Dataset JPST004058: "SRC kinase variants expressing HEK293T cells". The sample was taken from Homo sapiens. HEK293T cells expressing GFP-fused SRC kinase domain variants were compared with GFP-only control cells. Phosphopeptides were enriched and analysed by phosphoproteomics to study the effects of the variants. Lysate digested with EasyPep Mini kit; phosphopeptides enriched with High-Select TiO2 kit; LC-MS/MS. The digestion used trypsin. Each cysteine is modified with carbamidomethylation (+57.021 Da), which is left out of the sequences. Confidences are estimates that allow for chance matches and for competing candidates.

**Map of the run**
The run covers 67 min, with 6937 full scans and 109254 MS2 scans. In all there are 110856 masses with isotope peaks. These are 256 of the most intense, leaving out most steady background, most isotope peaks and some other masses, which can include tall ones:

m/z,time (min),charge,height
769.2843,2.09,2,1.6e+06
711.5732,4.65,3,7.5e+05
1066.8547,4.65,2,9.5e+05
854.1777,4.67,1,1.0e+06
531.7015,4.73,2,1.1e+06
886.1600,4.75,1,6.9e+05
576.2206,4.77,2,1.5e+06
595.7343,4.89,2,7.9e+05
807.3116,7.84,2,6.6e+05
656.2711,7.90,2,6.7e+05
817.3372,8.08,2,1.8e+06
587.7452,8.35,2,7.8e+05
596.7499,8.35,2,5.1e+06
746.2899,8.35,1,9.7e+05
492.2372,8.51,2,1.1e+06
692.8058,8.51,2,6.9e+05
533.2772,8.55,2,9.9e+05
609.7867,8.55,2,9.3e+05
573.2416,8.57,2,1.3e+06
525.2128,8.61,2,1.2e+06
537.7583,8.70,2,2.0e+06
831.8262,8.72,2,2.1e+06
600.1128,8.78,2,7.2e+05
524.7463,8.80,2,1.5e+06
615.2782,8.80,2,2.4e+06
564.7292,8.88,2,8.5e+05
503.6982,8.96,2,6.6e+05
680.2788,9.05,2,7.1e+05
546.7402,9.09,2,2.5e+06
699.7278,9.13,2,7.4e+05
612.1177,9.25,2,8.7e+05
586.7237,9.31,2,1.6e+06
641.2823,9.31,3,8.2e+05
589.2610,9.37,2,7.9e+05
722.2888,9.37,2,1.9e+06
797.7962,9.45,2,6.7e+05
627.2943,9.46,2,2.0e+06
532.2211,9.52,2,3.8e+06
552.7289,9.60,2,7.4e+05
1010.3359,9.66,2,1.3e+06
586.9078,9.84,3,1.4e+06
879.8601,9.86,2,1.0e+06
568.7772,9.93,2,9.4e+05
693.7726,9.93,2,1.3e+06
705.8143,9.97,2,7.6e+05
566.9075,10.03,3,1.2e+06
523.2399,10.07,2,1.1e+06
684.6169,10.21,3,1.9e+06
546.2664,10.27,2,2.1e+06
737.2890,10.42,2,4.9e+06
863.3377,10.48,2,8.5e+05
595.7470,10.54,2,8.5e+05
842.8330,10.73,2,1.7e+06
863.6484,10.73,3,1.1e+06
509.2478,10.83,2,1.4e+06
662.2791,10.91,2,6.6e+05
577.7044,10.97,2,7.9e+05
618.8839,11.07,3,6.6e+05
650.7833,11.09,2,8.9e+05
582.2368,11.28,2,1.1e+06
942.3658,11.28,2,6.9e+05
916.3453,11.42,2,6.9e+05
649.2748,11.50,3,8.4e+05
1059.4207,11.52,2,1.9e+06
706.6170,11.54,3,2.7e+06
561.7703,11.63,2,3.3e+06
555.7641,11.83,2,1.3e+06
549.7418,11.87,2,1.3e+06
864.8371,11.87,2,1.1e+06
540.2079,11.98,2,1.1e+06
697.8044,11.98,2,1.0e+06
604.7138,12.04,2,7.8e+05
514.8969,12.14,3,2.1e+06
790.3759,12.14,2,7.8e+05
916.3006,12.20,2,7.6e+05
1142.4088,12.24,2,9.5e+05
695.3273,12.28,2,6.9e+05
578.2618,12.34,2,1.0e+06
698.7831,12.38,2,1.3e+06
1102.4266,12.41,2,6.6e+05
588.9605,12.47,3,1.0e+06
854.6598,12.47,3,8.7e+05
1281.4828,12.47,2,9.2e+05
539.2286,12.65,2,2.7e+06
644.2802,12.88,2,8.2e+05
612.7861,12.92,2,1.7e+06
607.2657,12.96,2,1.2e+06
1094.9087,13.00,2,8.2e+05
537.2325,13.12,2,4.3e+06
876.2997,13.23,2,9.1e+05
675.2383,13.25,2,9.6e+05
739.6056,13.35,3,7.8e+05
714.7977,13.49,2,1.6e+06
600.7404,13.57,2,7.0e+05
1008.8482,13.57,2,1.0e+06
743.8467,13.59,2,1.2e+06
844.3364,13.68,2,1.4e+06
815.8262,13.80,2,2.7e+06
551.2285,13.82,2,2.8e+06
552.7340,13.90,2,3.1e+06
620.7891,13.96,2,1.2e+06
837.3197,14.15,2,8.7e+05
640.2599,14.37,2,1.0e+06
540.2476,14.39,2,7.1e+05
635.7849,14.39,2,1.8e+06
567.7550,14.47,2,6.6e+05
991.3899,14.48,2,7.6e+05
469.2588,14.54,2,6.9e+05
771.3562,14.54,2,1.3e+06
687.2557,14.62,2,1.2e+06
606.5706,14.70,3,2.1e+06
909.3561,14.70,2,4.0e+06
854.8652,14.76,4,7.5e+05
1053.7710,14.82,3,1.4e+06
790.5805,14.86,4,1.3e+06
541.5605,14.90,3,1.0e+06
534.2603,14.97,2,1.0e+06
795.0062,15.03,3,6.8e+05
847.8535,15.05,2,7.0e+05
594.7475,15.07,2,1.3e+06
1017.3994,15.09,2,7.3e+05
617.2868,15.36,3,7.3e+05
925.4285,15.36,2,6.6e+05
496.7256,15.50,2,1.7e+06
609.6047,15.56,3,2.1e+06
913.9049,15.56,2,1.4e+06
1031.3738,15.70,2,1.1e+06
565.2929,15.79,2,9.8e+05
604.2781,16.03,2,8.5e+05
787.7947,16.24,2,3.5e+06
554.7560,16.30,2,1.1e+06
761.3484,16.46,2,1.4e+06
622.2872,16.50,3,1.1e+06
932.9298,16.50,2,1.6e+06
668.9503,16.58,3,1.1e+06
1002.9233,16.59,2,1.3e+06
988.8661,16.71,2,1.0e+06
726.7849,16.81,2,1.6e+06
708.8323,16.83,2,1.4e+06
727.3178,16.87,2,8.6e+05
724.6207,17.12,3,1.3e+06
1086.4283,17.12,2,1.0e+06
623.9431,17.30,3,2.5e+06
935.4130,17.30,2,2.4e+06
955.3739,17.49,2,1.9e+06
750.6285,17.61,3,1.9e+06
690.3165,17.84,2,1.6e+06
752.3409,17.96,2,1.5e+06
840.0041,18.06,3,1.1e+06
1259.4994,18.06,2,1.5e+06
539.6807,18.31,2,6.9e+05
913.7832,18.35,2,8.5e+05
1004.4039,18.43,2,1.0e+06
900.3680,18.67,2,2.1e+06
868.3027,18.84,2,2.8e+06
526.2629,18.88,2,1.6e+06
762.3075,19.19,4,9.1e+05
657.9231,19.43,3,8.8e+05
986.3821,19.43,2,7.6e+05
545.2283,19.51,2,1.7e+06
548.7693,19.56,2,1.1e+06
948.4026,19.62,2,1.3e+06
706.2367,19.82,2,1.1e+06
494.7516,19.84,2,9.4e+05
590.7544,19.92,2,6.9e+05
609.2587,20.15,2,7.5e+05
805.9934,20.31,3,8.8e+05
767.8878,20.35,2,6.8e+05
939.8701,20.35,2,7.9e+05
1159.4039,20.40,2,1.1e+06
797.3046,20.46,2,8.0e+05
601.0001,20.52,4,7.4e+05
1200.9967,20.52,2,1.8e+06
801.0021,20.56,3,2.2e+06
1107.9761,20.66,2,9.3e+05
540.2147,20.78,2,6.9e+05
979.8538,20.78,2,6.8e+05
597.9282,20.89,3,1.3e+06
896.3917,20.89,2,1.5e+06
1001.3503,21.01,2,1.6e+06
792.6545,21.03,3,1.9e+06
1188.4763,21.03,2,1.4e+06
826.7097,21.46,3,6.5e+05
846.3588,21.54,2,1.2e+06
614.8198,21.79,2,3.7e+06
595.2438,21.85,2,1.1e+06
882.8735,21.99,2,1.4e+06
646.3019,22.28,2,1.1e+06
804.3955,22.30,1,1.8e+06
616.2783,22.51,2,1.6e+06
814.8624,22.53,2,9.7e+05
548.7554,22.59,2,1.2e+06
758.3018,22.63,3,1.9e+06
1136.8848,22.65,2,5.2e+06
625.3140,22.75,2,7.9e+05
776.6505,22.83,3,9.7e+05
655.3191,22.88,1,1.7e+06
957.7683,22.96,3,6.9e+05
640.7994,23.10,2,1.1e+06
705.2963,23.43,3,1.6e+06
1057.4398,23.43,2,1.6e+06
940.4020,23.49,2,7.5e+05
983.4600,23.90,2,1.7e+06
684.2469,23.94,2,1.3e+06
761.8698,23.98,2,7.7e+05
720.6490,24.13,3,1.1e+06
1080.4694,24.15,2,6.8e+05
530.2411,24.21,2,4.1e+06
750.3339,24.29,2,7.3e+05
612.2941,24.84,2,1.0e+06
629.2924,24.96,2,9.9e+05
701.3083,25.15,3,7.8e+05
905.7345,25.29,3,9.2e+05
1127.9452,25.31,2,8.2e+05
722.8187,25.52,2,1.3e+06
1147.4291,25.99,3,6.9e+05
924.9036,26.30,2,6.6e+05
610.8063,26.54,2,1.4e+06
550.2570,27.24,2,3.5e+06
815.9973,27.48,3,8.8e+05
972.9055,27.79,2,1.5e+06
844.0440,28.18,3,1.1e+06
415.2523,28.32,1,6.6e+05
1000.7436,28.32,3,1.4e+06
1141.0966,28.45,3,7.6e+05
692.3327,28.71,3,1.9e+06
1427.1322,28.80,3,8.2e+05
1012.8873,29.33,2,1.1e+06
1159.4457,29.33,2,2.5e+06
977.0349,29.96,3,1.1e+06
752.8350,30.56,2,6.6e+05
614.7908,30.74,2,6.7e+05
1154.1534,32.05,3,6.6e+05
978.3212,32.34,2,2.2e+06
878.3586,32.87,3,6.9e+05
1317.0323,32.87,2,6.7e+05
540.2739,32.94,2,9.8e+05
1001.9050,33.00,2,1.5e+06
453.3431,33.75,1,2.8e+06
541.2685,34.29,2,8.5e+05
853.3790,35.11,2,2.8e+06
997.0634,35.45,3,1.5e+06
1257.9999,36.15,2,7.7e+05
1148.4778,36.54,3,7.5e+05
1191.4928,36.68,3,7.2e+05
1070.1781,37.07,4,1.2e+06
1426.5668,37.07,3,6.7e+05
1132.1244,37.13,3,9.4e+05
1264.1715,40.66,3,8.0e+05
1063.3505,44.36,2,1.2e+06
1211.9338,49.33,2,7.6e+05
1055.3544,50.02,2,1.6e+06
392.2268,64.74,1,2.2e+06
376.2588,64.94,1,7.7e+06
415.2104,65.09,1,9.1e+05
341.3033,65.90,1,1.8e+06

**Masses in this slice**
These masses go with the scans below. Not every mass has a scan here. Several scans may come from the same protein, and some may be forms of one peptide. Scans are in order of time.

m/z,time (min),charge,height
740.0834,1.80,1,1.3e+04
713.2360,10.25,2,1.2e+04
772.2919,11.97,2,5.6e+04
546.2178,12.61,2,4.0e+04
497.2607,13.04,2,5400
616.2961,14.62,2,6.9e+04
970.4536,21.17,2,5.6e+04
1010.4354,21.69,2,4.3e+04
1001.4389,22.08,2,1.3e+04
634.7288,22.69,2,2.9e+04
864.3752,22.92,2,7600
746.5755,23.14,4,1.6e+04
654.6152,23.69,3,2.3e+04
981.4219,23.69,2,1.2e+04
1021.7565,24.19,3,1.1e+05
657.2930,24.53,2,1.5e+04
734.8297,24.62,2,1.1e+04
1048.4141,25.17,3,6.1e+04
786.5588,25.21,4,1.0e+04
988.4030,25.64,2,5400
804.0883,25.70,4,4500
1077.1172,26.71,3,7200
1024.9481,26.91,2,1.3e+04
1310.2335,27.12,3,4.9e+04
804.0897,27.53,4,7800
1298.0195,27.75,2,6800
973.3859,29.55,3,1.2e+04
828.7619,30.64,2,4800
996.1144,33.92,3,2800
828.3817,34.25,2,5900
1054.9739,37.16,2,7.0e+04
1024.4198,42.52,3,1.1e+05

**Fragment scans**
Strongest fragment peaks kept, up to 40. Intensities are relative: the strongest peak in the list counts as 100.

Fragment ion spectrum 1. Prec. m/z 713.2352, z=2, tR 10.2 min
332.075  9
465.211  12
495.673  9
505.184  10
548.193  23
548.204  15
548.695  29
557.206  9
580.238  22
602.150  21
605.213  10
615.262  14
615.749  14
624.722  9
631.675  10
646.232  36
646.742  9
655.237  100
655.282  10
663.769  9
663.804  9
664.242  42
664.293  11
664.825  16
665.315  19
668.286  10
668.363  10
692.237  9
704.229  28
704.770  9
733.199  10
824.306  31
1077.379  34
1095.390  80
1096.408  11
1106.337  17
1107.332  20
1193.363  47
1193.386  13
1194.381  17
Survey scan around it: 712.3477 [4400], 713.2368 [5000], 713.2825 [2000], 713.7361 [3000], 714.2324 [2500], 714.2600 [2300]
Assignments:
- y4, 465.211
- y5, 580.238
- y7, 824.306
- y9, 1106.337
- y10, 1193.363
- b5, 602.150
- y10-H3PO4, 1095.390
- y10-H3PO4^2+, 548.193
- p-H3PO4^2+, 664.242
- p-H2O^2+, 704.229
- y10-H3PO4^2+ 13C, 548.695
- y9 13C, 1107.332
Sequence: TMSS[+79.9663]DDEDCSAK (0.85); alternatively TMS[+79.9663]SDDEDCSAK (0.05)
Same sequence; the site is what is uncertain.

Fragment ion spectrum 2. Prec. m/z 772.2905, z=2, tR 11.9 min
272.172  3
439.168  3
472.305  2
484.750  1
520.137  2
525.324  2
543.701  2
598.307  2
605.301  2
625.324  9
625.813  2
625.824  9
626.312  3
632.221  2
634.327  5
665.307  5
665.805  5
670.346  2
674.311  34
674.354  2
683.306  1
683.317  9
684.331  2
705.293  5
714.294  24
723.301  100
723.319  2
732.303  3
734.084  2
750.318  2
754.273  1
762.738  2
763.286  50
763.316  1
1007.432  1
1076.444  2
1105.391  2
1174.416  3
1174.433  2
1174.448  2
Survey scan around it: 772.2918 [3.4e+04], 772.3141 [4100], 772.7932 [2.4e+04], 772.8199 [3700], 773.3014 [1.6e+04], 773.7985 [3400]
Assignments:
- y2, 272.172
- y3, 439.168
- b8, 1105.391
- y6-H3PO4, 750.318
- b5-H3PO4, 598.307
- b8-H3PO4, 1007.432
- b9-H3PO4, 1174.433
- p-H3PO4^2+, 723.301
- p-H2O^2+, 763.286
Sequence: ESRRS[+79.9663]ES[+79.9663]LS[+79.9663]PR (0.25); alternatively ES[+79.9663]RRSES[+79.9663]LS[+79.9663]PR (0.20); alternatively ES[+79.9663]RRS[+79.9663]ESLS[+79.9663]PR (0.10)
Same sequence; the site is what is uncertain.

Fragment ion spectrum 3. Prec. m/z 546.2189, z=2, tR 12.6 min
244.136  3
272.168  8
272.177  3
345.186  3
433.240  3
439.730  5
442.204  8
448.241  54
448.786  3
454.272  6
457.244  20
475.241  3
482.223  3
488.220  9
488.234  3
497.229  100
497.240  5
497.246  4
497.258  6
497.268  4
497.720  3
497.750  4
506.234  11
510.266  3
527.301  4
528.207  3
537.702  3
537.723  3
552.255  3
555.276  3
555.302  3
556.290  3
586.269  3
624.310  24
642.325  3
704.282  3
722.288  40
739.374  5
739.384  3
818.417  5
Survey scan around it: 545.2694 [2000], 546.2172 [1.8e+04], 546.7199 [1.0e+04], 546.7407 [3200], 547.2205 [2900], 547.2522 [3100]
Assignments:
- y2, 272.168
- y4, 552.255
- b2, 244.136
- y4-H3PO4, 454.272
- b4-H3PO4, 442.204
- b6-H3PO4, 722.288
- a3, 345.186
- p-H3PO4^2+, 497.229
- p-NH3^2+, 537.702
Sequence: RSES[+79.9663]LS[+79.9663]PR (0.75); alternatively RS[+79.9663]ESLS[+79.9663]PR (0.15)
Same sequence; the site is what is uncertain.

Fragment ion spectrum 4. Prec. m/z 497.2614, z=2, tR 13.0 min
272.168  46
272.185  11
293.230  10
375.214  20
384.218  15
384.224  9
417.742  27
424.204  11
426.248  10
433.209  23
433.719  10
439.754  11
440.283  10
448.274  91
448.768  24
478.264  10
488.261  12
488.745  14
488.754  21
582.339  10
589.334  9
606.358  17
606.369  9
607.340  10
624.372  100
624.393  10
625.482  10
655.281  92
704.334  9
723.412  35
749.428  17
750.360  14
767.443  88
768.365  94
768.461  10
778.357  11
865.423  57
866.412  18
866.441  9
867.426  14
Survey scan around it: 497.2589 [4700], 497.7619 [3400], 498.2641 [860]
Assignments:
- y2, 272.168
- y5, 655.281
- y6, 768.365
- y7, 865.423
- y7^2+, 433.209
- b4, 440.283
- y6-H2O, 750.360
- y7-H3PO4, 767.443
- y7-H3PO4^2+, 384.224
- y7-H2O^2+, 424.204
- b6-H3PO4, 624.372
- b6-H2O, 704.334
- p-H3PO4^2+, 448.274
- p-H2O^2+, 488.261
- p-NH3^2+, 488.745
Sequence: KPLTTT[+79.9663]PR (0.95)

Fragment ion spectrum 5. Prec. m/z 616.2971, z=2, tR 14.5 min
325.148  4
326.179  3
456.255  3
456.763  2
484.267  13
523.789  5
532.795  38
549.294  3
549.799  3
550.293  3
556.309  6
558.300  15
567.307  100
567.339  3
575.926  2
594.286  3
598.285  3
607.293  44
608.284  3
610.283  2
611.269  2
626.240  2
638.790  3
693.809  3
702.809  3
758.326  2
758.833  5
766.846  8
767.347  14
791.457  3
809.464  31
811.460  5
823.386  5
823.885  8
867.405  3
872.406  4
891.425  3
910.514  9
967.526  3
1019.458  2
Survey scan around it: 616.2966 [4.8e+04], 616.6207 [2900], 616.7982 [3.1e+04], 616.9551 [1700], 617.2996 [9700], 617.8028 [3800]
Assignments:
- y6, 556.309
- y8, 809.464
- y9, 910.514
- y10, 967.526
- y10^2+, 484.267
- y11^2+, 532.795
- y8-H2O, 791.457
- y11-H2O^2+, 523.789
- b4-H3PO4, 325.148
- p-H3PO4^2+, 567.307
- p-H2O^2+, 607.293
Sequence: S[+79.9663]PGTPRPPGASK (0.90)

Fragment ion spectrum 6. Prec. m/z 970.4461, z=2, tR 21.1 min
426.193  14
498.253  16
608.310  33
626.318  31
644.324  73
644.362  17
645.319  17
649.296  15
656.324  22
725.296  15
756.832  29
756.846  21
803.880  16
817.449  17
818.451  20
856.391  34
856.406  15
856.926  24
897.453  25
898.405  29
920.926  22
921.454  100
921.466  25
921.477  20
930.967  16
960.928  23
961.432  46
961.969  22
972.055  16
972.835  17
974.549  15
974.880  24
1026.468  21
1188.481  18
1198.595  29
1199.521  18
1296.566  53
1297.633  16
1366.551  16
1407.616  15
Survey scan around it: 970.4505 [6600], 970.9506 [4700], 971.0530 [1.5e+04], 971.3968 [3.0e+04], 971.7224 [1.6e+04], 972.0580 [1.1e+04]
Assignments:
- y10, 1199.521
- y11, 1296.566
- y15^2+, 856.391
- b6, 644.324
- y11-H3PO4, 1198.595
- y12-NH3, 1407.616
- b5-H2O, 498.253
- b6-H2O, 626.318
- b10-H3PO4, 1026.468
- p-H3PO4^2+, 921.466
- p-H2O^2+, 961.432
Sequence: VETVSQPSES[+79.9663]PKDTIDK (0.50); alternatively VETVSQPSESPKDT[+79.9663]IDK (0.35)
Same sequence; the site is what is uncertain.

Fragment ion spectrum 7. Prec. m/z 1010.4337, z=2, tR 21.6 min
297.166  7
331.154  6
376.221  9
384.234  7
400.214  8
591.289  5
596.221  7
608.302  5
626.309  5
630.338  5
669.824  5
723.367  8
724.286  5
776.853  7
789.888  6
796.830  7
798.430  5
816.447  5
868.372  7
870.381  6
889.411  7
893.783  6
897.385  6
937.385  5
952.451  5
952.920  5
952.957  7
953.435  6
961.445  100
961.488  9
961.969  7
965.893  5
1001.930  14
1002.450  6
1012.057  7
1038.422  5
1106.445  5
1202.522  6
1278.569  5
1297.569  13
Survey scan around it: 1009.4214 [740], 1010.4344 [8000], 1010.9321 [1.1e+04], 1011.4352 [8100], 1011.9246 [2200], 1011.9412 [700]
Assignments:
- y5, 591.289
- y7, 816.447
- b5, 596.221
- b6, 724.286
- b16^2+, 937.385
- y7-H2O, 798.430
- y11-H2O, 1278.569
- b6-H3PO4, 626.309
- b7-H3PO4, 723.367
- b10-H3PO4, 1106.445
- p-H3PO4^2+, 961.445
- p-NH3^2+, 1001.930
Sequence: VETVS[+79.9663]QPSES[+79.9663]PKDTIDK (0.50); alternatively VET[+79.9663]VSQPSES[+79.9663]PKDTIDK (0.15); alternatively VETVSQPS[+79.9663]ES[+79.9663]PKDTIDK (0.10); alternatively VETVS[+79.9663]QPS[+79.9663]ESPKDTIDK (0.05)
Same sequence; the site is what is uncertain.

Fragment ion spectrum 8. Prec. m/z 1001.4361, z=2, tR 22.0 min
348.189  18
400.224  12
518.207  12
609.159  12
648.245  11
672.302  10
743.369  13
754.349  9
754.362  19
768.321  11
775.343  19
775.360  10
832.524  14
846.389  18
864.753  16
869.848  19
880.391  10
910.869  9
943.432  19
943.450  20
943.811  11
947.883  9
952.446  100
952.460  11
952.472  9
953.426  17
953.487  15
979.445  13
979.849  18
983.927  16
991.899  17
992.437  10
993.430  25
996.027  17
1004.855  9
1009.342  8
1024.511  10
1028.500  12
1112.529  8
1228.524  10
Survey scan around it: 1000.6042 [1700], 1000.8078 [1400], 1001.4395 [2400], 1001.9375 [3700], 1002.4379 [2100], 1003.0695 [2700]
Assignments:
- y6, 775.360
- y7, 846.389
- b5, 518.207
- b7, 775.343
- y9-H3PO4, 1028.500
- p-H3PO4^2+, 952.446
- p-H2O^2+, 992.437
Sequence: TDDVSEKTS[+79.9663]LADQEEVR (0.75); alternatively TDDVSEKT[+79.9663]SLADQEEVR (0.10)
Same sequence; the site is what is uncertain.

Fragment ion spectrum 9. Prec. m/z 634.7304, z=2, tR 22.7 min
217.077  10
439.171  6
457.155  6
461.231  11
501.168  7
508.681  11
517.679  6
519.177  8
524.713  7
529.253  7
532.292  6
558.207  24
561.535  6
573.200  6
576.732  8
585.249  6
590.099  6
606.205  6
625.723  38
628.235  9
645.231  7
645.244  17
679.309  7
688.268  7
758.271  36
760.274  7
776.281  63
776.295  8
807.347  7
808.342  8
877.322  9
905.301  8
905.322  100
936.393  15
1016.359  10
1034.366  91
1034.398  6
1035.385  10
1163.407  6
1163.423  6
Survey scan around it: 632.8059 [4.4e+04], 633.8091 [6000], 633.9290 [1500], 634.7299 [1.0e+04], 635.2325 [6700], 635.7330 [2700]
Assignments:
- b4, 558.207
- b5, 645.244
- b6, 776.281
- b7, 905.322
- b8, 1034.366
- b9, 1163.407
- y5-H2O, 606.205
- b6-H2O, 758.271
- b7-H3PO4, 807.347
- b8-H3PO4, 936.393
- b8-H2O, 1016.359
- b8-H2O^2+, 508.681
- b9-H2O^2+, 573.200
- a7, 877.322
- p-H2O^2+, 625.723
- int(MEEE), 519.177
Sequence: RS[+79.9663]SFSMEEES (0.50); alternatively RSS[+79.9663]FSMEEES (0.45)
Same sequence; the site is what is uncertain.

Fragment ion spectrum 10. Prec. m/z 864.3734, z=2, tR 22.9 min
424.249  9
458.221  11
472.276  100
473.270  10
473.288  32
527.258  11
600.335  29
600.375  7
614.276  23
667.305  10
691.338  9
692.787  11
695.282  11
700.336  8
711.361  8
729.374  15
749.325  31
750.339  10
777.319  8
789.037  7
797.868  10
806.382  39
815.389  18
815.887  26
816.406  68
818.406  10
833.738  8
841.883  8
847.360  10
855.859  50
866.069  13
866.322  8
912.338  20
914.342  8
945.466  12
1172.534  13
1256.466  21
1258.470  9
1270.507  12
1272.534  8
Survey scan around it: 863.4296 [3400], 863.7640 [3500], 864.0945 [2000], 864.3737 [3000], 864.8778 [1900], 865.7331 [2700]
Assignments:
- y4, 472.276
- y5, 600.335
- y6, 729.374
- y7, 816.406
- y8, 945.466
- y11, 1270.507
- y12^2+, 692.787
- y13^2+, 749.325
- b4, 458.221
- b8, 912.338
- b11, 1256.466
- y6-H2O, 711.361
- y11-H3PO4, 1172.534
- y13-H3PO4^2+, 700.336
- b6-H3PO4, 614.276
- p-H3PO4^2+, 815.389
- p-NH3^2+, 855.859
- p-H3PO4^2+ 13C, 815.887
Sequence: TELNS[+79.9663]SAESEQPLDK (0.50); alternatively TELNSS[+79.9663]AESEQPLDK (0.50)
Same sequence; the site is what is uncertain.

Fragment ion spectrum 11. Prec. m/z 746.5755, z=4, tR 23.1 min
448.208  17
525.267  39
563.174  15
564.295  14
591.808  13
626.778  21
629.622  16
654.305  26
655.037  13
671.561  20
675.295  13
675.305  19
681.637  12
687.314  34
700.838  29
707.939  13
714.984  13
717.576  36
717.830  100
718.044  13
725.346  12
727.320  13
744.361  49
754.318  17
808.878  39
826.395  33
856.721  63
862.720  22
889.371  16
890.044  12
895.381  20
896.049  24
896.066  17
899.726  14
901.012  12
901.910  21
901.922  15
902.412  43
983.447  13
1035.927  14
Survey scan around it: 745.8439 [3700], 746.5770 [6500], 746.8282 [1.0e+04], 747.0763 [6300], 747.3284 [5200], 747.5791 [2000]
Assignments:
- y10^2+, 564.295
- y13^2+, 700.838
- y14^2+, 744.361
- y15^2+, 808.878
- y17^2+, 901.910
- y19^2+, 1035.927
- y26^3+, 895.381
- b6, 525.267
- b7, 654.305
- b8, 725.346
- b9, 826.395
- y17^2+ 13C, 902.412
Sequence: VAEPGAEATSS[+79.9663]TGEESGSEHPPAVPMHNK (0.40); alternatively VAEPGAEATS[+79.9663]STGEESGSEHPPAVPMHNK (0.30); alternatively VAEPGAEATSST[+79.9663]GEESGSEHPPAVPMHNK (0.15)
Same sequence; the site is what is uncertain.

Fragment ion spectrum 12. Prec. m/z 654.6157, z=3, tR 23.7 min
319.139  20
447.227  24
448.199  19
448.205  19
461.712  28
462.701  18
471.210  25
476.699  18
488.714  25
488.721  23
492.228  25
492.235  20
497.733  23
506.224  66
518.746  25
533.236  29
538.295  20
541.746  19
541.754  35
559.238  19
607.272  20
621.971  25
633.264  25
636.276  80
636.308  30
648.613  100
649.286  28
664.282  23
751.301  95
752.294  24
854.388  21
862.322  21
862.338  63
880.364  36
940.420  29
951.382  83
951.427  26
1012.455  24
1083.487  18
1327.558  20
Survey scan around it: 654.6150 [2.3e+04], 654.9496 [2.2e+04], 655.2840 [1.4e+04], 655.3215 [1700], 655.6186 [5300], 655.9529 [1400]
Assignments:
- y5, 636.276
- y6, 751.301
- y8, 951.382
- b8, 940.420
- b10^2+, 541.754
- y5-H3PO4, 538.295
- y7-H2O, 862.338
- b8-H2O^2+, 461.712
- b10-NH3^2+, 533.236
- p-H2O^3+, 648.613
Sequence: QLEHVMDSAAEDPQS[+79.9663]PK (0.90)

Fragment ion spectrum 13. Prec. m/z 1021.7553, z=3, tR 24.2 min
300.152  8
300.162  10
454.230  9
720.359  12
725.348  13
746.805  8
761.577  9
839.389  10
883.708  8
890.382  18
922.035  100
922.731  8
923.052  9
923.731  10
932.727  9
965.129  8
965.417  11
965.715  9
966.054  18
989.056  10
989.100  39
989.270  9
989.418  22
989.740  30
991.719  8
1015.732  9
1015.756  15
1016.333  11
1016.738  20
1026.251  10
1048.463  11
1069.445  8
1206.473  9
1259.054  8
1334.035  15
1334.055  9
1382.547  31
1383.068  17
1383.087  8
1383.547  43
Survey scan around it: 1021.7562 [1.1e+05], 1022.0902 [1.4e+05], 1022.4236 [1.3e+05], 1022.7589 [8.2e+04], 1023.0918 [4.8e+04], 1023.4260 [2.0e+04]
Assignments:
- y25^2+, 1334.035
- y26^2+, 1382.547
- y26^3+, 922.035
- b3, 300.152
- b5, 454.230
- b8, 725.348
- p-H3PO4^3+, 989.100
- p-H2O^3+, 1015.756
Sequence: VAEPGAEATSSTGEES[+79.9663]GS[+79.9663]EHPPAVPMHNK (0.10); alternatively VAEPGAEATS[+79.9663]STGEESGS[+79.9663]EHPPAVPMHNK (0.10); alternatively VAEPGAEATSS[+79.9663]TGEESGS[+79.9663]EHPPAVPMHNK (0.10); alternatively VAEPGAEATS[+79.9663]STGEES[+79.9663]GSEHPPAVPMHNK (0.05)
Same sequence; the site is what is uncertain.

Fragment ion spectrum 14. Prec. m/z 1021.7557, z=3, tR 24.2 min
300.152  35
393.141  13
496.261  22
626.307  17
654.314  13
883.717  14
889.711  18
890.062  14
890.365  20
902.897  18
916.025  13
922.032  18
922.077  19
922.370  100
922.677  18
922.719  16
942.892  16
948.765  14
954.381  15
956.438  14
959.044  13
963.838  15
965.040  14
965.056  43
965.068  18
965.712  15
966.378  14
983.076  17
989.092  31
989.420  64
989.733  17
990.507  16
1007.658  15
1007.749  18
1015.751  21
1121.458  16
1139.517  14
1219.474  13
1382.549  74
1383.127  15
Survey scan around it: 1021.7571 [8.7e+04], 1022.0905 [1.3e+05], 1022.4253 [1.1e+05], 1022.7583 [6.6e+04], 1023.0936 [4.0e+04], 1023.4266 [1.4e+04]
Assignments:
- y5, 626.307
- y9, 990.507
- y26^2+, 1382.549
- y26^3+, 922.032
- y27^3+, 965.056
- b3, 300.152
- b7, 654.314
- b24^2+, 1219.474
- p-H3PO4^3+, 989.092
- p-H2O^3+, 1015.751
- int(PAVPM), 496.261
- p-H3PO4^3+ 13C, 989.420
Sequence: VAEPGAEATSSTGEES[+79.9663]GS[+79.9663]EHPPAVPMHNK (0.10); alternatively VAEPGAEATSS[+79.9663]TGEESGS[+79.9663]EHPPAVPMHNK (0.10); alternatively VAEPGAEATS[+79.9663]STGEESGS[+79.9663]EHPPAVPMHNK (0.10); alternatively VAEPGAEATSS[+79.9663]TGEES[+79.9663]GSEHPPAVPMHNK (0.05)
Same sequence; the site is what is uncertain.

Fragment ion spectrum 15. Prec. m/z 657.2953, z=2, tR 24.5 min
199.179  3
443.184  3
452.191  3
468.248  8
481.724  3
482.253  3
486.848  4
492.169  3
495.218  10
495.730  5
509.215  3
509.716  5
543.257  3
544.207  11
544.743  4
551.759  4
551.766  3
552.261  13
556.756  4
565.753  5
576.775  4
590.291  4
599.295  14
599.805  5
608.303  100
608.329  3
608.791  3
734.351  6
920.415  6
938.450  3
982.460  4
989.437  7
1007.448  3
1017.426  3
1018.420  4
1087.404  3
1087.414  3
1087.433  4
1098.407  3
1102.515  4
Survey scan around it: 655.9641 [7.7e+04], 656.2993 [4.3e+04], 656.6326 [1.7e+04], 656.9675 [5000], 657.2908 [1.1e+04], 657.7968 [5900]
Assignments:
- y4, 468.248
- y6, 734.351
- y8, 920.415
- y9, 1087.414
- y9^2+, 544.207
- y9-H3PO4, 989.437
- y9-H3PO4^2+, 495.218
- y10-H3PO4, 1102.515
- y10-H3PO4^2+, 551.759
- b9-H3PO4, 982.460
- a2, 199.179
- p-H3PO4^2+, 608.303
Sequence: LIS[+79.9663]GEEHFSSK (0.99)

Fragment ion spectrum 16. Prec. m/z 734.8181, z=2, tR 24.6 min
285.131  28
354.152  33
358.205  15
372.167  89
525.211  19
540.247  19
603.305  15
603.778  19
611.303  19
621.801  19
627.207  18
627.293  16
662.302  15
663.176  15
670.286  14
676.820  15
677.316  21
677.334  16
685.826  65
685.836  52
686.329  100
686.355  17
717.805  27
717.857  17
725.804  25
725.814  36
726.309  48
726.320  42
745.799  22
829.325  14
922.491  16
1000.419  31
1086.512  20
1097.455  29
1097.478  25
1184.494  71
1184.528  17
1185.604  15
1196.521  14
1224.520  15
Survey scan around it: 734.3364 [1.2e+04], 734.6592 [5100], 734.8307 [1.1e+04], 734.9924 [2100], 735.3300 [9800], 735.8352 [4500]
Assignments:
- y3, 358.205
- y4, 525.211
- y8, 1000.419
- y9, 1097.478
- y10, 1184.494
- b2, 285.131
- b3, 372.167
- y10-H3PO4, 1086.512
- b3-H2O, 354.152
- b11-H3PO4, 1224.520
- p-H3PO4^2+, 685.826
- p-H2O^2+, 725.814
- p-NH3^2+, 726.309
- p-H3PO4^2+ 13C, 686.329
- p-H2O^2+ 13C, 726.320
Sequence: FHSPSTTWS[+79.9663]PNK (0.70); alternatively FHSPS[+79.9663]TTWSPNK (0.15); alternatively FHSPSTT[+79.9663]WSPNK (0.10); alternatively FHSPST[+79.9663]TWSPNK (0.05)
Same sequence; the site is what is uncertain.

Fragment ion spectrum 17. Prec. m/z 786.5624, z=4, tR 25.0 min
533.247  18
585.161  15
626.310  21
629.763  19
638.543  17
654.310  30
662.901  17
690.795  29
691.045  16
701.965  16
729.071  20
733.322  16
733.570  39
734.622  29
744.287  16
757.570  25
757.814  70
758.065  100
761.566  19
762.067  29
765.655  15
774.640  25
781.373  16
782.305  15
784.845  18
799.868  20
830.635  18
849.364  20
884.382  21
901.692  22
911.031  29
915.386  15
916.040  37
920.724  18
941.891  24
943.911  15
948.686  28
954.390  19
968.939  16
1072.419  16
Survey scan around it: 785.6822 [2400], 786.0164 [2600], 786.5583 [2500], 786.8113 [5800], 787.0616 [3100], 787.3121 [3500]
Assignments: -
Sequence: not identified

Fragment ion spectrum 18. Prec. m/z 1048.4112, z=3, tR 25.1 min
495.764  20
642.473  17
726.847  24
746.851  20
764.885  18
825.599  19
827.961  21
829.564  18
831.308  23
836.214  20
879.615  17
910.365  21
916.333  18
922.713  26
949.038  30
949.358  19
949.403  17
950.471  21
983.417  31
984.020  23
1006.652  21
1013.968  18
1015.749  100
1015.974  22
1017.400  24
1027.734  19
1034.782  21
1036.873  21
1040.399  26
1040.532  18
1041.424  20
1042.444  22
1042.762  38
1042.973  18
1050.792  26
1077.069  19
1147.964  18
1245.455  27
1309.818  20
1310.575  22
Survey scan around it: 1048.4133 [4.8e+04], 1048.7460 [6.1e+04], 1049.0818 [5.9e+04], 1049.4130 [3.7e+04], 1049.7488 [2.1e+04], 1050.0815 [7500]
Assignments: -
Sequence: not identified

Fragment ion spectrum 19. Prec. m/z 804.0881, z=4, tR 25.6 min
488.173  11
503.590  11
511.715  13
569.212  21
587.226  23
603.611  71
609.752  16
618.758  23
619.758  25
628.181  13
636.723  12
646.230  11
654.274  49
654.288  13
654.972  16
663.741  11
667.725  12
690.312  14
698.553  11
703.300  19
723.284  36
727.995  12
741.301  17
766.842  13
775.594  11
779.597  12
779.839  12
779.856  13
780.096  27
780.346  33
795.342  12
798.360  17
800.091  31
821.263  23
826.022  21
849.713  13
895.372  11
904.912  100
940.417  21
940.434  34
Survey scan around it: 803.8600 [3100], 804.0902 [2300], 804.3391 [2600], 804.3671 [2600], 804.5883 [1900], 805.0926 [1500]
Assignments:
- y6, 690.312
- y17^2+, 904.912
- y17^3+, 603.611
- y18^2+, 940.434
- b6, 587.226
- b8, 741.301
- b10, 895.372
- b6-H2O, 569.212
- b8-H2O, 723.284
- b14-H3PO4^2+, 618.758
- b15-H3PO4^2+, 654.274
- p-H3PO4^4+, 779.597
Sequence: SHMSGSPGPGGS[+79.9663]NTAPST[+79.9663]PVIGGSDKPGMEEK (0.10); alternatively SHMSGSPGPGGS[+79.9663]NTAPSTPVIGGS[+79.9663]DKPGMEEK (0.10); alternatively SHMSGS[+79.9663]PGPGGSNTAPST[+79.9663]PVIGGSDKPGMEEK (0.10); alternatively S[+79.9663]HMSGSPGPGGSNTAPST[+79.9663]PVIGGSDKPGMEEK (0.05)
Same sequence; the site is what is uncertain.

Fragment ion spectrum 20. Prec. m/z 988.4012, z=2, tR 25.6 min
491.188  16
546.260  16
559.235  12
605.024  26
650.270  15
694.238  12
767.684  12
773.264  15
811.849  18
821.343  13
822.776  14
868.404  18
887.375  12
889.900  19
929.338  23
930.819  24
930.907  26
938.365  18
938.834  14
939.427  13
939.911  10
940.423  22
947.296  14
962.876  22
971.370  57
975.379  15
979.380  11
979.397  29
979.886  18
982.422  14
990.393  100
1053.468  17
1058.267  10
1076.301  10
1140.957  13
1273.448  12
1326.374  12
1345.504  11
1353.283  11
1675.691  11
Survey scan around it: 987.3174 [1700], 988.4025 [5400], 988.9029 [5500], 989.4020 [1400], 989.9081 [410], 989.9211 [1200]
Assignments:
- y4, 546.260
- y7-H2O, 929.338
- p-H3PO4^2+, 939.427
- p-H2O^2+, 979.397
- p-NH3^2+, 979.886
Sequence: QASEQNWANYS[+79.9663]AEQNR (0.50); alternatively QAS[+79.9663]EQNWANYSAEQNR (0.05)
Same sequence; the site is what is uncertain.

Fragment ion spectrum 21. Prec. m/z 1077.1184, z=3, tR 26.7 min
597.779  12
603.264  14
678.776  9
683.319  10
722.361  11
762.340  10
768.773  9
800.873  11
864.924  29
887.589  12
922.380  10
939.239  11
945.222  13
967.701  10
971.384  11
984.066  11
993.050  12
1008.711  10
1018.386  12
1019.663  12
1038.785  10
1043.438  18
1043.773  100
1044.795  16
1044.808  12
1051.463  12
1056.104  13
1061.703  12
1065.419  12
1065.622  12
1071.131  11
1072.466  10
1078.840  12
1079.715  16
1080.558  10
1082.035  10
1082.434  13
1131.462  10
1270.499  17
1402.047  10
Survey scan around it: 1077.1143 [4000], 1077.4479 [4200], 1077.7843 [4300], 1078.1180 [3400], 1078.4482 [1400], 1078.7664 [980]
Assignments:
- y14^2+, 722.361
- y17^2+, 864.924
- b26^2+, 1270.499
Sequence: S[+79.9663]HM[+15.9949]SGS[+79.9663]PGPGGSNTAPSTPVIGGSDKPGMEEK (0.15); alternatively SHM[+15.9949]SGS[+79.9663]PGPGGS[+79.9663]NTAPSTPVIGGSDKPGMEEK (0.05); alternatively SHM[+15.9949]S[+79.9663]GS[+79.9663]PGPGGSNTAPSTPVIGGSDKPGMEEK (0.05)
Same sequence; the site is what is uncertain.

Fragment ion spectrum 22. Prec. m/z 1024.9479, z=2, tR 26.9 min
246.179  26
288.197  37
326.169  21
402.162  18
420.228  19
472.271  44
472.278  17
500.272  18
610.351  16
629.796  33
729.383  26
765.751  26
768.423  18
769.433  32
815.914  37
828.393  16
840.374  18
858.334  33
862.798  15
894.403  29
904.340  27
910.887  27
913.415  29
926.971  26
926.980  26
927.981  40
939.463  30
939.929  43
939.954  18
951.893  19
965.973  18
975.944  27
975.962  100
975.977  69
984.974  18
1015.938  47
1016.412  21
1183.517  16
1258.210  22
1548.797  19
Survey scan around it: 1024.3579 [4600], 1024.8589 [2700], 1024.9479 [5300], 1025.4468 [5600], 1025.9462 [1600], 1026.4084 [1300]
Assignments:
- y6, 729.383
- y15^2+, 904.340
- b4, 472.278
- b16^2+, 951.893
- b7-H3PO4, 768.423
- p-H3PO4^2+, 975.962
- p-H2O^2+, 1015.938
- p-NH3^2+, 1016.412
- int(PLD), 326.169
Sequence: IKTELNS[+79.9663]SAES[+79.9663]EQPLDK (0.35); alternatively IKTELNSS[+79.9663]AES[+79.9663]EQPLDK (0.20); alternatively IKT[+79.9663]ELNSSAES[+79.9663]EQPLDK (0.15); alternatively IKTELNS[+79.9663]S[+79.9663]AESEQPLDK (0.10)
Same sequence; the site is what is uncertain.

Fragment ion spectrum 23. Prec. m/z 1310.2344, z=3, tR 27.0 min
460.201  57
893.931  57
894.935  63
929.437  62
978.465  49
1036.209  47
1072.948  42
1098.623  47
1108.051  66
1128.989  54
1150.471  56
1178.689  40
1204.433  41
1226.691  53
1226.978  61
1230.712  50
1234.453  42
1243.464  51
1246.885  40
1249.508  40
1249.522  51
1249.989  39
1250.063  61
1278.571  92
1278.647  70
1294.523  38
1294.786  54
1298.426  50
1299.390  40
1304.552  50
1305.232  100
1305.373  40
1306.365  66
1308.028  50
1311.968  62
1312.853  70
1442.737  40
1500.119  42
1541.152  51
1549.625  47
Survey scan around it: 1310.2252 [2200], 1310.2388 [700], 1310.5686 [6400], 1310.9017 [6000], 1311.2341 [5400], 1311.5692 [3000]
Assignments:
- y18^2+, 893.931
- y19^2+, 929.437
- b5, 460.201
- b24^2+, 1249.508
- p-NH3^3+, 1304.552
Sequence: AETASQSQRS[+79.9663]PISDNSGCDAPGNSNPSLSVPSSAESEK (0.25); alternatively AETAS[+79.9663]QSQRSPISDNSGCDAPGNSNPSLSVPSSAESEK (0.05); alternatively AETASQS[+79.9663]QRSPISDNSGCDAPGNSNPSLSVPSSAESEK (0.05); alternatively AETASQSQRSPIS[+79.9663]DNSGCDAPGNSNPSLSVPSSAESEK (0.05)
Same sequence; the site is what is uncertain.

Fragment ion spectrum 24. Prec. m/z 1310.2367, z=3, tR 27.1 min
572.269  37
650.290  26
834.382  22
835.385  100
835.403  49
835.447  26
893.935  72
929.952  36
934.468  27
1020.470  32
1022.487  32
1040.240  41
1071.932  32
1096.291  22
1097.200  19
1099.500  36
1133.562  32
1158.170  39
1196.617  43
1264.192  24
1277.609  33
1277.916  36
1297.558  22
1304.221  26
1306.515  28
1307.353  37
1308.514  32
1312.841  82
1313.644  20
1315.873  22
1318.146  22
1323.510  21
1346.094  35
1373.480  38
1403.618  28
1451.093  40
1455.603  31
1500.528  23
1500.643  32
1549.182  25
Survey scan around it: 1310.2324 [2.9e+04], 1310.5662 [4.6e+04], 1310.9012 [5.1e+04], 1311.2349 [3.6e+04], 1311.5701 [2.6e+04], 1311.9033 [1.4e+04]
Assignments:
- y6, 650.290
- y8, 834.382
- y10, 1020.470
- y11, 1133.562
- y18^2+, 893.935
- b20^2+, 1071.932
- b25^2+, 1306.515
- p-H2O^3+, 1304.221
Sequence: AETASQSQRS[+79.9663]PISDNSGCDAPGNSNPSLSVPSSAESEK (0.20); alternatively AETASQSQRSPISDNS[+79.9663]GCDAPGNSNPSLSVPSSAESEK (0.10); alternatively AETASQSQRSPIS[+79.9663]DNSGCDAPGNSNPSLSVPSSAESEK (0.10); alternatively AETAS[+79.9663]QSQRSPISDNSGCDAPGNSNPSLSVPSSAESEK (0.05)
Same sequence; the site is what is uncertain.

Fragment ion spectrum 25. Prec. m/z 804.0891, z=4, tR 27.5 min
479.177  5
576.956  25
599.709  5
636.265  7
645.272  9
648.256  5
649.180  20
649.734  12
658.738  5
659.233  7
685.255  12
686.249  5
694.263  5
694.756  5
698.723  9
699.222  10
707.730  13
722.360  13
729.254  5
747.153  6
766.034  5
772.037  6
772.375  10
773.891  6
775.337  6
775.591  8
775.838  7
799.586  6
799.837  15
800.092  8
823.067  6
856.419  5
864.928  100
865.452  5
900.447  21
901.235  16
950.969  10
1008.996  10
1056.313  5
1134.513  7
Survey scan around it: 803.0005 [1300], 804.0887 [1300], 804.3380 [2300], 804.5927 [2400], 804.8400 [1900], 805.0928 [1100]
Assignments:
- y11, 1134.513
- y14^2+, 722.360
- y17^2+, 864.928
- y17^3+, 576.956
- y18^2+, 900.447
- y19^2+, 950.969
- y26^3+, 823.067
- b6, 747.153
- b8, 901.235
- b14^2+, 707.730
- y17-NH3^2+, 856.419
- b6-H3PO4, 649.180
- b14-H3PO4^2+, 658.738
- b14-H2O^2+, 698.723
- b14-NH3^2+, 699.222
- b15-H3PO4^2+, 694.263
- p-H2O^4+, 799.586
- p-NH3^4+, 799.837
- p-NH3^4+ 13C, 800.092
Sequence: S[+79.9663]HMSGS[+79.9663]PGPGGSNTAPSTPVIGGSDKPGMEEK (0.50); alternatively SHMS[+79.9663]GS[+79.9663]PGPGGSNTAPSTPVIGGSDKPGMEEK (0.25); alternatively S[+79.9663]HMS[+79.9663]GSPGPGGSNTAPSTPVIGGSDKPGMEEK (0.15)
Same sequence; the site is what is uncertain.

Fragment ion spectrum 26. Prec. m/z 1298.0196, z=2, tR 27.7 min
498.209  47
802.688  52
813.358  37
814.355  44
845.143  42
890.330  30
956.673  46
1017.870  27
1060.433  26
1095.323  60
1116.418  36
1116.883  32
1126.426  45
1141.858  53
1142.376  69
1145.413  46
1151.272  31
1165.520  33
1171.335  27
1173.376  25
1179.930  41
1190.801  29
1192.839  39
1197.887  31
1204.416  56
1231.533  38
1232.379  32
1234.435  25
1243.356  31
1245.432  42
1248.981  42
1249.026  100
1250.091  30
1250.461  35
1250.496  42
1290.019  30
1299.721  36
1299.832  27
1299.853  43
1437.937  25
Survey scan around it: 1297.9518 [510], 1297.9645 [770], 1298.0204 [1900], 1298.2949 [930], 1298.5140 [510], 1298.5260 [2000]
Assignments:
- y11, 1231.533
- b5, 498.209
- b8, 813.358
- p-H3PO4^2+, 1249.026
Sequence: HTGMASIDSS[+79.9663]APETTSDSS[+79.9663]PTLSR (0.15); alternatively HTGMASIDSS[+79.9663]APETTSDS[+79.9663]SPTLSR (0.10); alternatively HTGMASIDSS[+79.9663]APETTS[+79.9663]DSSPTLSR (0.05)
Same sequence; the site is what is uncertain.

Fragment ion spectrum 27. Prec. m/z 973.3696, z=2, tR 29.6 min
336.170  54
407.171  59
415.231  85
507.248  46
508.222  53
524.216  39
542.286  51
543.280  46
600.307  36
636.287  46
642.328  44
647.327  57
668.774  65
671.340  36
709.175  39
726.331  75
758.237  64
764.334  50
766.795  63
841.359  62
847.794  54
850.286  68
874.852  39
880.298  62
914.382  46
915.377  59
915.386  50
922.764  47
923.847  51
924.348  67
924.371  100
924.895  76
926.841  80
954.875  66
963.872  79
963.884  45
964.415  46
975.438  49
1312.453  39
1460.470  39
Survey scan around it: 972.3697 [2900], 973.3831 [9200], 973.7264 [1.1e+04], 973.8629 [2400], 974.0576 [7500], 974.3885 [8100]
Assignments:
- y13^2+, 850.286
- b3, 407.171
- b6, 764.334
- y14-H3PO4^2+, 874.852
- b12-H3PO4, 1460.470
- p-H3PO4^2+, 924.371
Sequence: VFCVEEEDS[+79.9663]ESS[+79.9663]LQK (0.40); alternatively VFCVEEEDS[+79.9663]ES[+79.9663]SLQK (0.35); alternatively VFCVEEEDSES[+79.9663]S[+79.9663]LQK (0.10)
Same sequence; the site is what is uncertain.

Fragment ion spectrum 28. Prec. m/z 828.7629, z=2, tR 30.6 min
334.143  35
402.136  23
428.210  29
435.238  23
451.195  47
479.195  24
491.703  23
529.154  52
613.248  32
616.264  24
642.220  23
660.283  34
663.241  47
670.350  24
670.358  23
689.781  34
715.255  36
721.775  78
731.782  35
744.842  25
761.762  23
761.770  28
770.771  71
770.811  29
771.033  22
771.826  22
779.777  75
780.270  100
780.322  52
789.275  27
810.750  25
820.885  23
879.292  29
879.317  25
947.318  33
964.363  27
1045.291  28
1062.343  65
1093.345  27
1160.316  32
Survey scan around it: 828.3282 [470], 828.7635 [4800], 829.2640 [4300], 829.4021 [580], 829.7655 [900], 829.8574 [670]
Assignments:
- y4, 529.154
- y8, 1045.291
- y9, 1160.316
- b3, 334.143
- y7-H3PO4, 780.322
- y8-H3PO4, 947.318
- y9-H3PO4, 1062.343
- y12-H3PO4^2+, 715.255
- b4-H2O, 479.195
- p-H3PO4^2+, 779.777
Sequence: EFGYDS[+79.9663]PHDLDS[+79.9663]D (0.99)

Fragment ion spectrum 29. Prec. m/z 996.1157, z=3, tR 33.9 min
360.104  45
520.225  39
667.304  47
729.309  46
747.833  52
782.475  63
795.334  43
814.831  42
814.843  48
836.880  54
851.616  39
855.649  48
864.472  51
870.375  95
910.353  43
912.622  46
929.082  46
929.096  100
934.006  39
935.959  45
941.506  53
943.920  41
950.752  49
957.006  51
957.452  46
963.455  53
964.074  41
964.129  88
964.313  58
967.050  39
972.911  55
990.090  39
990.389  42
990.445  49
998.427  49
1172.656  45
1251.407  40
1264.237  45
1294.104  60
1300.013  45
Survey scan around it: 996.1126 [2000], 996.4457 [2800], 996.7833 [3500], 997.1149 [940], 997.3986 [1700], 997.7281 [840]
Assignments: -
Sequence: unknown

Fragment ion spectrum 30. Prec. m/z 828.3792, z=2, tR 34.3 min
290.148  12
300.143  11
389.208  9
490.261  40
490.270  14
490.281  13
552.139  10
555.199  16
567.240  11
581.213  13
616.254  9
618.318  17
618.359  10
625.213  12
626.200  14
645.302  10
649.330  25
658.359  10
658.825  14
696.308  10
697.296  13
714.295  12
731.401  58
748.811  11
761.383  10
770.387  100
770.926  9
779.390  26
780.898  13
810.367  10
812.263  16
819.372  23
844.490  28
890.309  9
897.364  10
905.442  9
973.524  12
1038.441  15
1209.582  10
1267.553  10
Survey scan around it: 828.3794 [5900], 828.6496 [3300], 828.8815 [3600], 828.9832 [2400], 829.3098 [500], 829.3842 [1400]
Assignments:
- y2, 290.148
- y3, 389.208
- y4, 490.261
- y5, 618.318
- y6, 731.401
- y7, 844.490
- y8, 973.524
- b5, 626.200
- b7, 812.263
- b9, 1038.441
- b11, 1267.553
- b7-H3PO4, 714.295
- p-H3PO4^2+, 779.390
- p-H2O^2+, 819.372
Sequence: LESS[+79.9663]EGEIIQTVDR (0.60); alternatively LES[+79.9663]SEGEIIQTVDR (0.40)
Same sequence; the site is what is uncertain.

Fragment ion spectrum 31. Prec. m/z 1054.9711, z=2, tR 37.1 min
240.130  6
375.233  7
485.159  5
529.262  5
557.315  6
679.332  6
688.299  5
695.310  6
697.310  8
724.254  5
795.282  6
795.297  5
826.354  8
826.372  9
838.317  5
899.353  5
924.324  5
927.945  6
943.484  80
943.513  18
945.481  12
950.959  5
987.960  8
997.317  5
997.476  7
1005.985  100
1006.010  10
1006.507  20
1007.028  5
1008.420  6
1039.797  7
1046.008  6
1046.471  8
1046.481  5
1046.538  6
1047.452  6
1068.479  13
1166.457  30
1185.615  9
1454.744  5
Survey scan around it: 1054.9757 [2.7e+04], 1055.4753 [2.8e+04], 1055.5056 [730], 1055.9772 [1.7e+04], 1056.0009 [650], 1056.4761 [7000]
Assignments:
- y3, 375.233
- y8, 943.484
- y10, 1185.615
- b7, 724.254
- b8, 795.297
- b9, 924.324
- b11, 1166.457
- y17-H3PO4^2+, 927.945
- b8-H3PO4, 697.310
- b9-H3PO4, 826.354
- b11-H3PO4, 1068.479
- p-H3PO4^2+, 1005.985
- p-NH3^2+, 1046.471
Sequence: VGDGDLS[+79.9663]AEEIPENEVSLR (0.90)

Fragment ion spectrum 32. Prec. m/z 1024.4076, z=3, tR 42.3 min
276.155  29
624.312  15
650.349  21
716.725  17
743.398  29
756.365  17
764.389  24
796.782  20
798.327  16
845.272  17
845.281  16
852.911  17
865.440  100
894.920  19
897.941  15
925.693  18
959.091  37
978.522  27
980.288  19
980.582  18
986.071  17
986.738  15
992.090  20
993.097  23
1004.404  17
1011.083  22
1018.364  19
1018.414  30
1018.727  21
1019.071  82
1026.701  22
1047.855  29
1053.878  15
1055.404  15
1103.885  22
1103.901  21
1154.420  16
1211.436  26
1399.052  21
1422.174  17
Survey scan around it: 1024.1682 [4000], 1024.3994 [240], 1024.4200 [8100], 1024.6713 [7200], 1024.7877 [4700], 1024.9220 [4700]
Assignments:
- y2, 276.155
- y5, 650.349
- y6, 764.389
- y7, 865.440
- y8, 978.522
- b19^2+, 1103.885
- b20^2+, 1154.420
- b21^2+, 1211.436
- p-NH3^3+, 1018.727
Sequence: MADHLEGLS[+79.9663]SDDEETS[+79.9663]TDITNFNLEK (0.15); alternatively MADHLEGLS[+79.9663]S[+79.9663]DDEETSTDITNFNLEK (0.15); alternatively MADHLEGLSS[+79.9663]DDEETS[+79.9663]TDITNFNLEK (0.10); alternatively MADHLEGLS[+79.9663]SDDEET[+79.9663]STDITNFNLEK (0.05)
Same sequence; the site is what is uncertain.

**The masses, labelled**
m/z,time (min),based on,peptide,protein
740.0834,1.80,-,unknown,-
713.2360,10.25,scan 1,TMSS[+79.9663]DDEDCSAK (site uncertain),INTS10
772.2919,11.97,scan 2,ESRRS[+79.9663]ES[+79.9663]LS[+79.9663]PR (only a guess),"SCAF11, if the peptide is right"
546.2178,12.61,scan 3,RSES[+79.9663]LS[+79.9663]PR (site uncertain),SCAF11
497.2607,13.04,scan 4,KPLTTT[+79.9663]PR,RRP1B
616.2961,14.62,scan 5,S[+79.9663]PGTPRPPGASK,CCDC9
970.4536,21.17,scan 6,VETVSQPSES[+79.9663]PKDTIDK (site uncertain),SCAF11
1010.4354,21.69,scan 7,VETVS[+79.9663]QPSES[+79.9663]PKDTIDK (site uncertain),SCAF11
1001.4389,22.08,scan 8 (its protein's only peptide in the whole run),TDDVSEKTS[+79.9663]LADQEEVR (site uncertain),ATP8A1 (rests on one peptide)
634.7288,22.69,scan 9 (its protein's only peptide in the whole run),RS[+79.9663]SFSMEEES (site uncertain),TFE3 (rests on one peptide)
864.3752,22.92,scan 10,TELNS[+79.9663]SAESEQPLDK (site uncertain),PAXBP1
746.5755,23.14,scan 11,VAEPGAEATSS[+79.9663]TGEESGSEHPPAVPMHNK (site uncertain),RRP1B
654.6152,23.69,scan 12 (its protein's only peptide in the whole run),QLEHVMDSAAEDPQS[+79.9663]PK,KIF15 (rests on one peptide)
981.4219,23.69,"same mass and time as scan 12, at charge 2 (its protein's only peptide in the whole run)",QLEHVMDSAAEDPQS[+79.9663]PK,KIF15 (rests on one peptide)
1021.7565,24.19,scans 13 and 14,VAEPGAEATSSTGEES[+79.9663]GS[+79.9663]EHPPAVPMHNK (only a guess),"RRP1B, if the peptide is right"
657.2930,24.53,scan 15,LIS[+79.9663]GEEHFSSK,DCUN1D5
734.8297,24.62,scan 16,FHSPSTTWS[+79.9663]PNK (site uncertain),SCAF11
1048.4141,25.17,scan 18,unknown,-
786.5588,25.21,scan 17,unknown,-
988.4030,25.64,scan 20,QASEQNWANYS[+79.9663]AEQNR (uncertain),"GJA1, if the peptide is right"
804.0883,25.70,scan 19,SHMSGSPGPGGS[+79.9663]NTAPST[+79.9663]PVIGGSDKPGMEEK (only a guess),"ESYT2, if the peptide is right"
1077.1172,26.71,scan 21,S[+79.9663]HM[+15.9949]SGS[+79.9663]PGPGGSNTAPSTPVIGGSDKPGMEEK (only a guess),"ESYT2, if the peptide is right"
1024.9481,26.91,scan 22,IKTELNS[+79.9663]SAES[+79.9663]EQPLDK (site uncertain),PAXBP1
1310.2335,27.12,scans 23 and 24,AETASQSQRS[+79.9663]PISDNSGCDAPGNSNPSLSVPSSAESEK (only a guess),"SCAF11, if the peptide is right"
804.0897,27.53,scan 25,S[+79.9663]HMSGS[+79.9663]PGPGGSNTAPSTPVIGGSDKPGMEEK (site uncertain),ESYT2
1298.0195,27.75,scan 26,HTGMASIDSS[+79.9663]APETTSDSS[+79.9663]PTLSR (only a guess),"ZSWIM8, if the peptide is right"
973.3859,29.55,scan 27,VFCVEEEDS[+79.9663]ESS[+79.9663]LQK (site uncertain),RRP1B
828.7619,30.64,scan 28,EFGYDS[+79.9663]PHDLDS[+79.9663]D,SLC7A6OS
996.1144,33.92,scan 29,unknown,-
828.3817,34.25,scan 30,LESS[+79.9663]EGEIIQTVDR (site uncertain),SCAF11
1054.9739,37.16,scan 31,VGDGDLS[+79.9663]AEEIPENEVSLR,RRP1B
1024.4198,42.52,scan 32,MADHLEGLS[+79.9663]SDDEETS[+79.9663]TDITNFNLEK (only a guess),"PAXBP1, if the peptide is right"

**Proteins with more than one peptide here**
- Scans 3, 6, 7, 16 and 30: 4 peptides of Protein SCAF11 (SCAF11, Q99590). These scans cover residues 611-624, 767-783, 794-805 and 877-884 of its 1463 residues. Scans 2, 23 and 24 may belong here too.
- Scans 4, 11, 27 and 31: 4 peptides of Ribosomal RNA processing protein 1 homolog B (RRP1B, Q14684). These scans cover residues 239-257, 384-398, 443-471 and 742-749 of its 758 residues. Scans 13 and 14 may belong here too.
- Scans 10 and 22: 2 peptides of PAX3- and PAX7-binding protein 1 (PAXBP1, Q9Y5B6). These scans cover residues 148-164 of its 917 residues. Scan 32 may belong here too.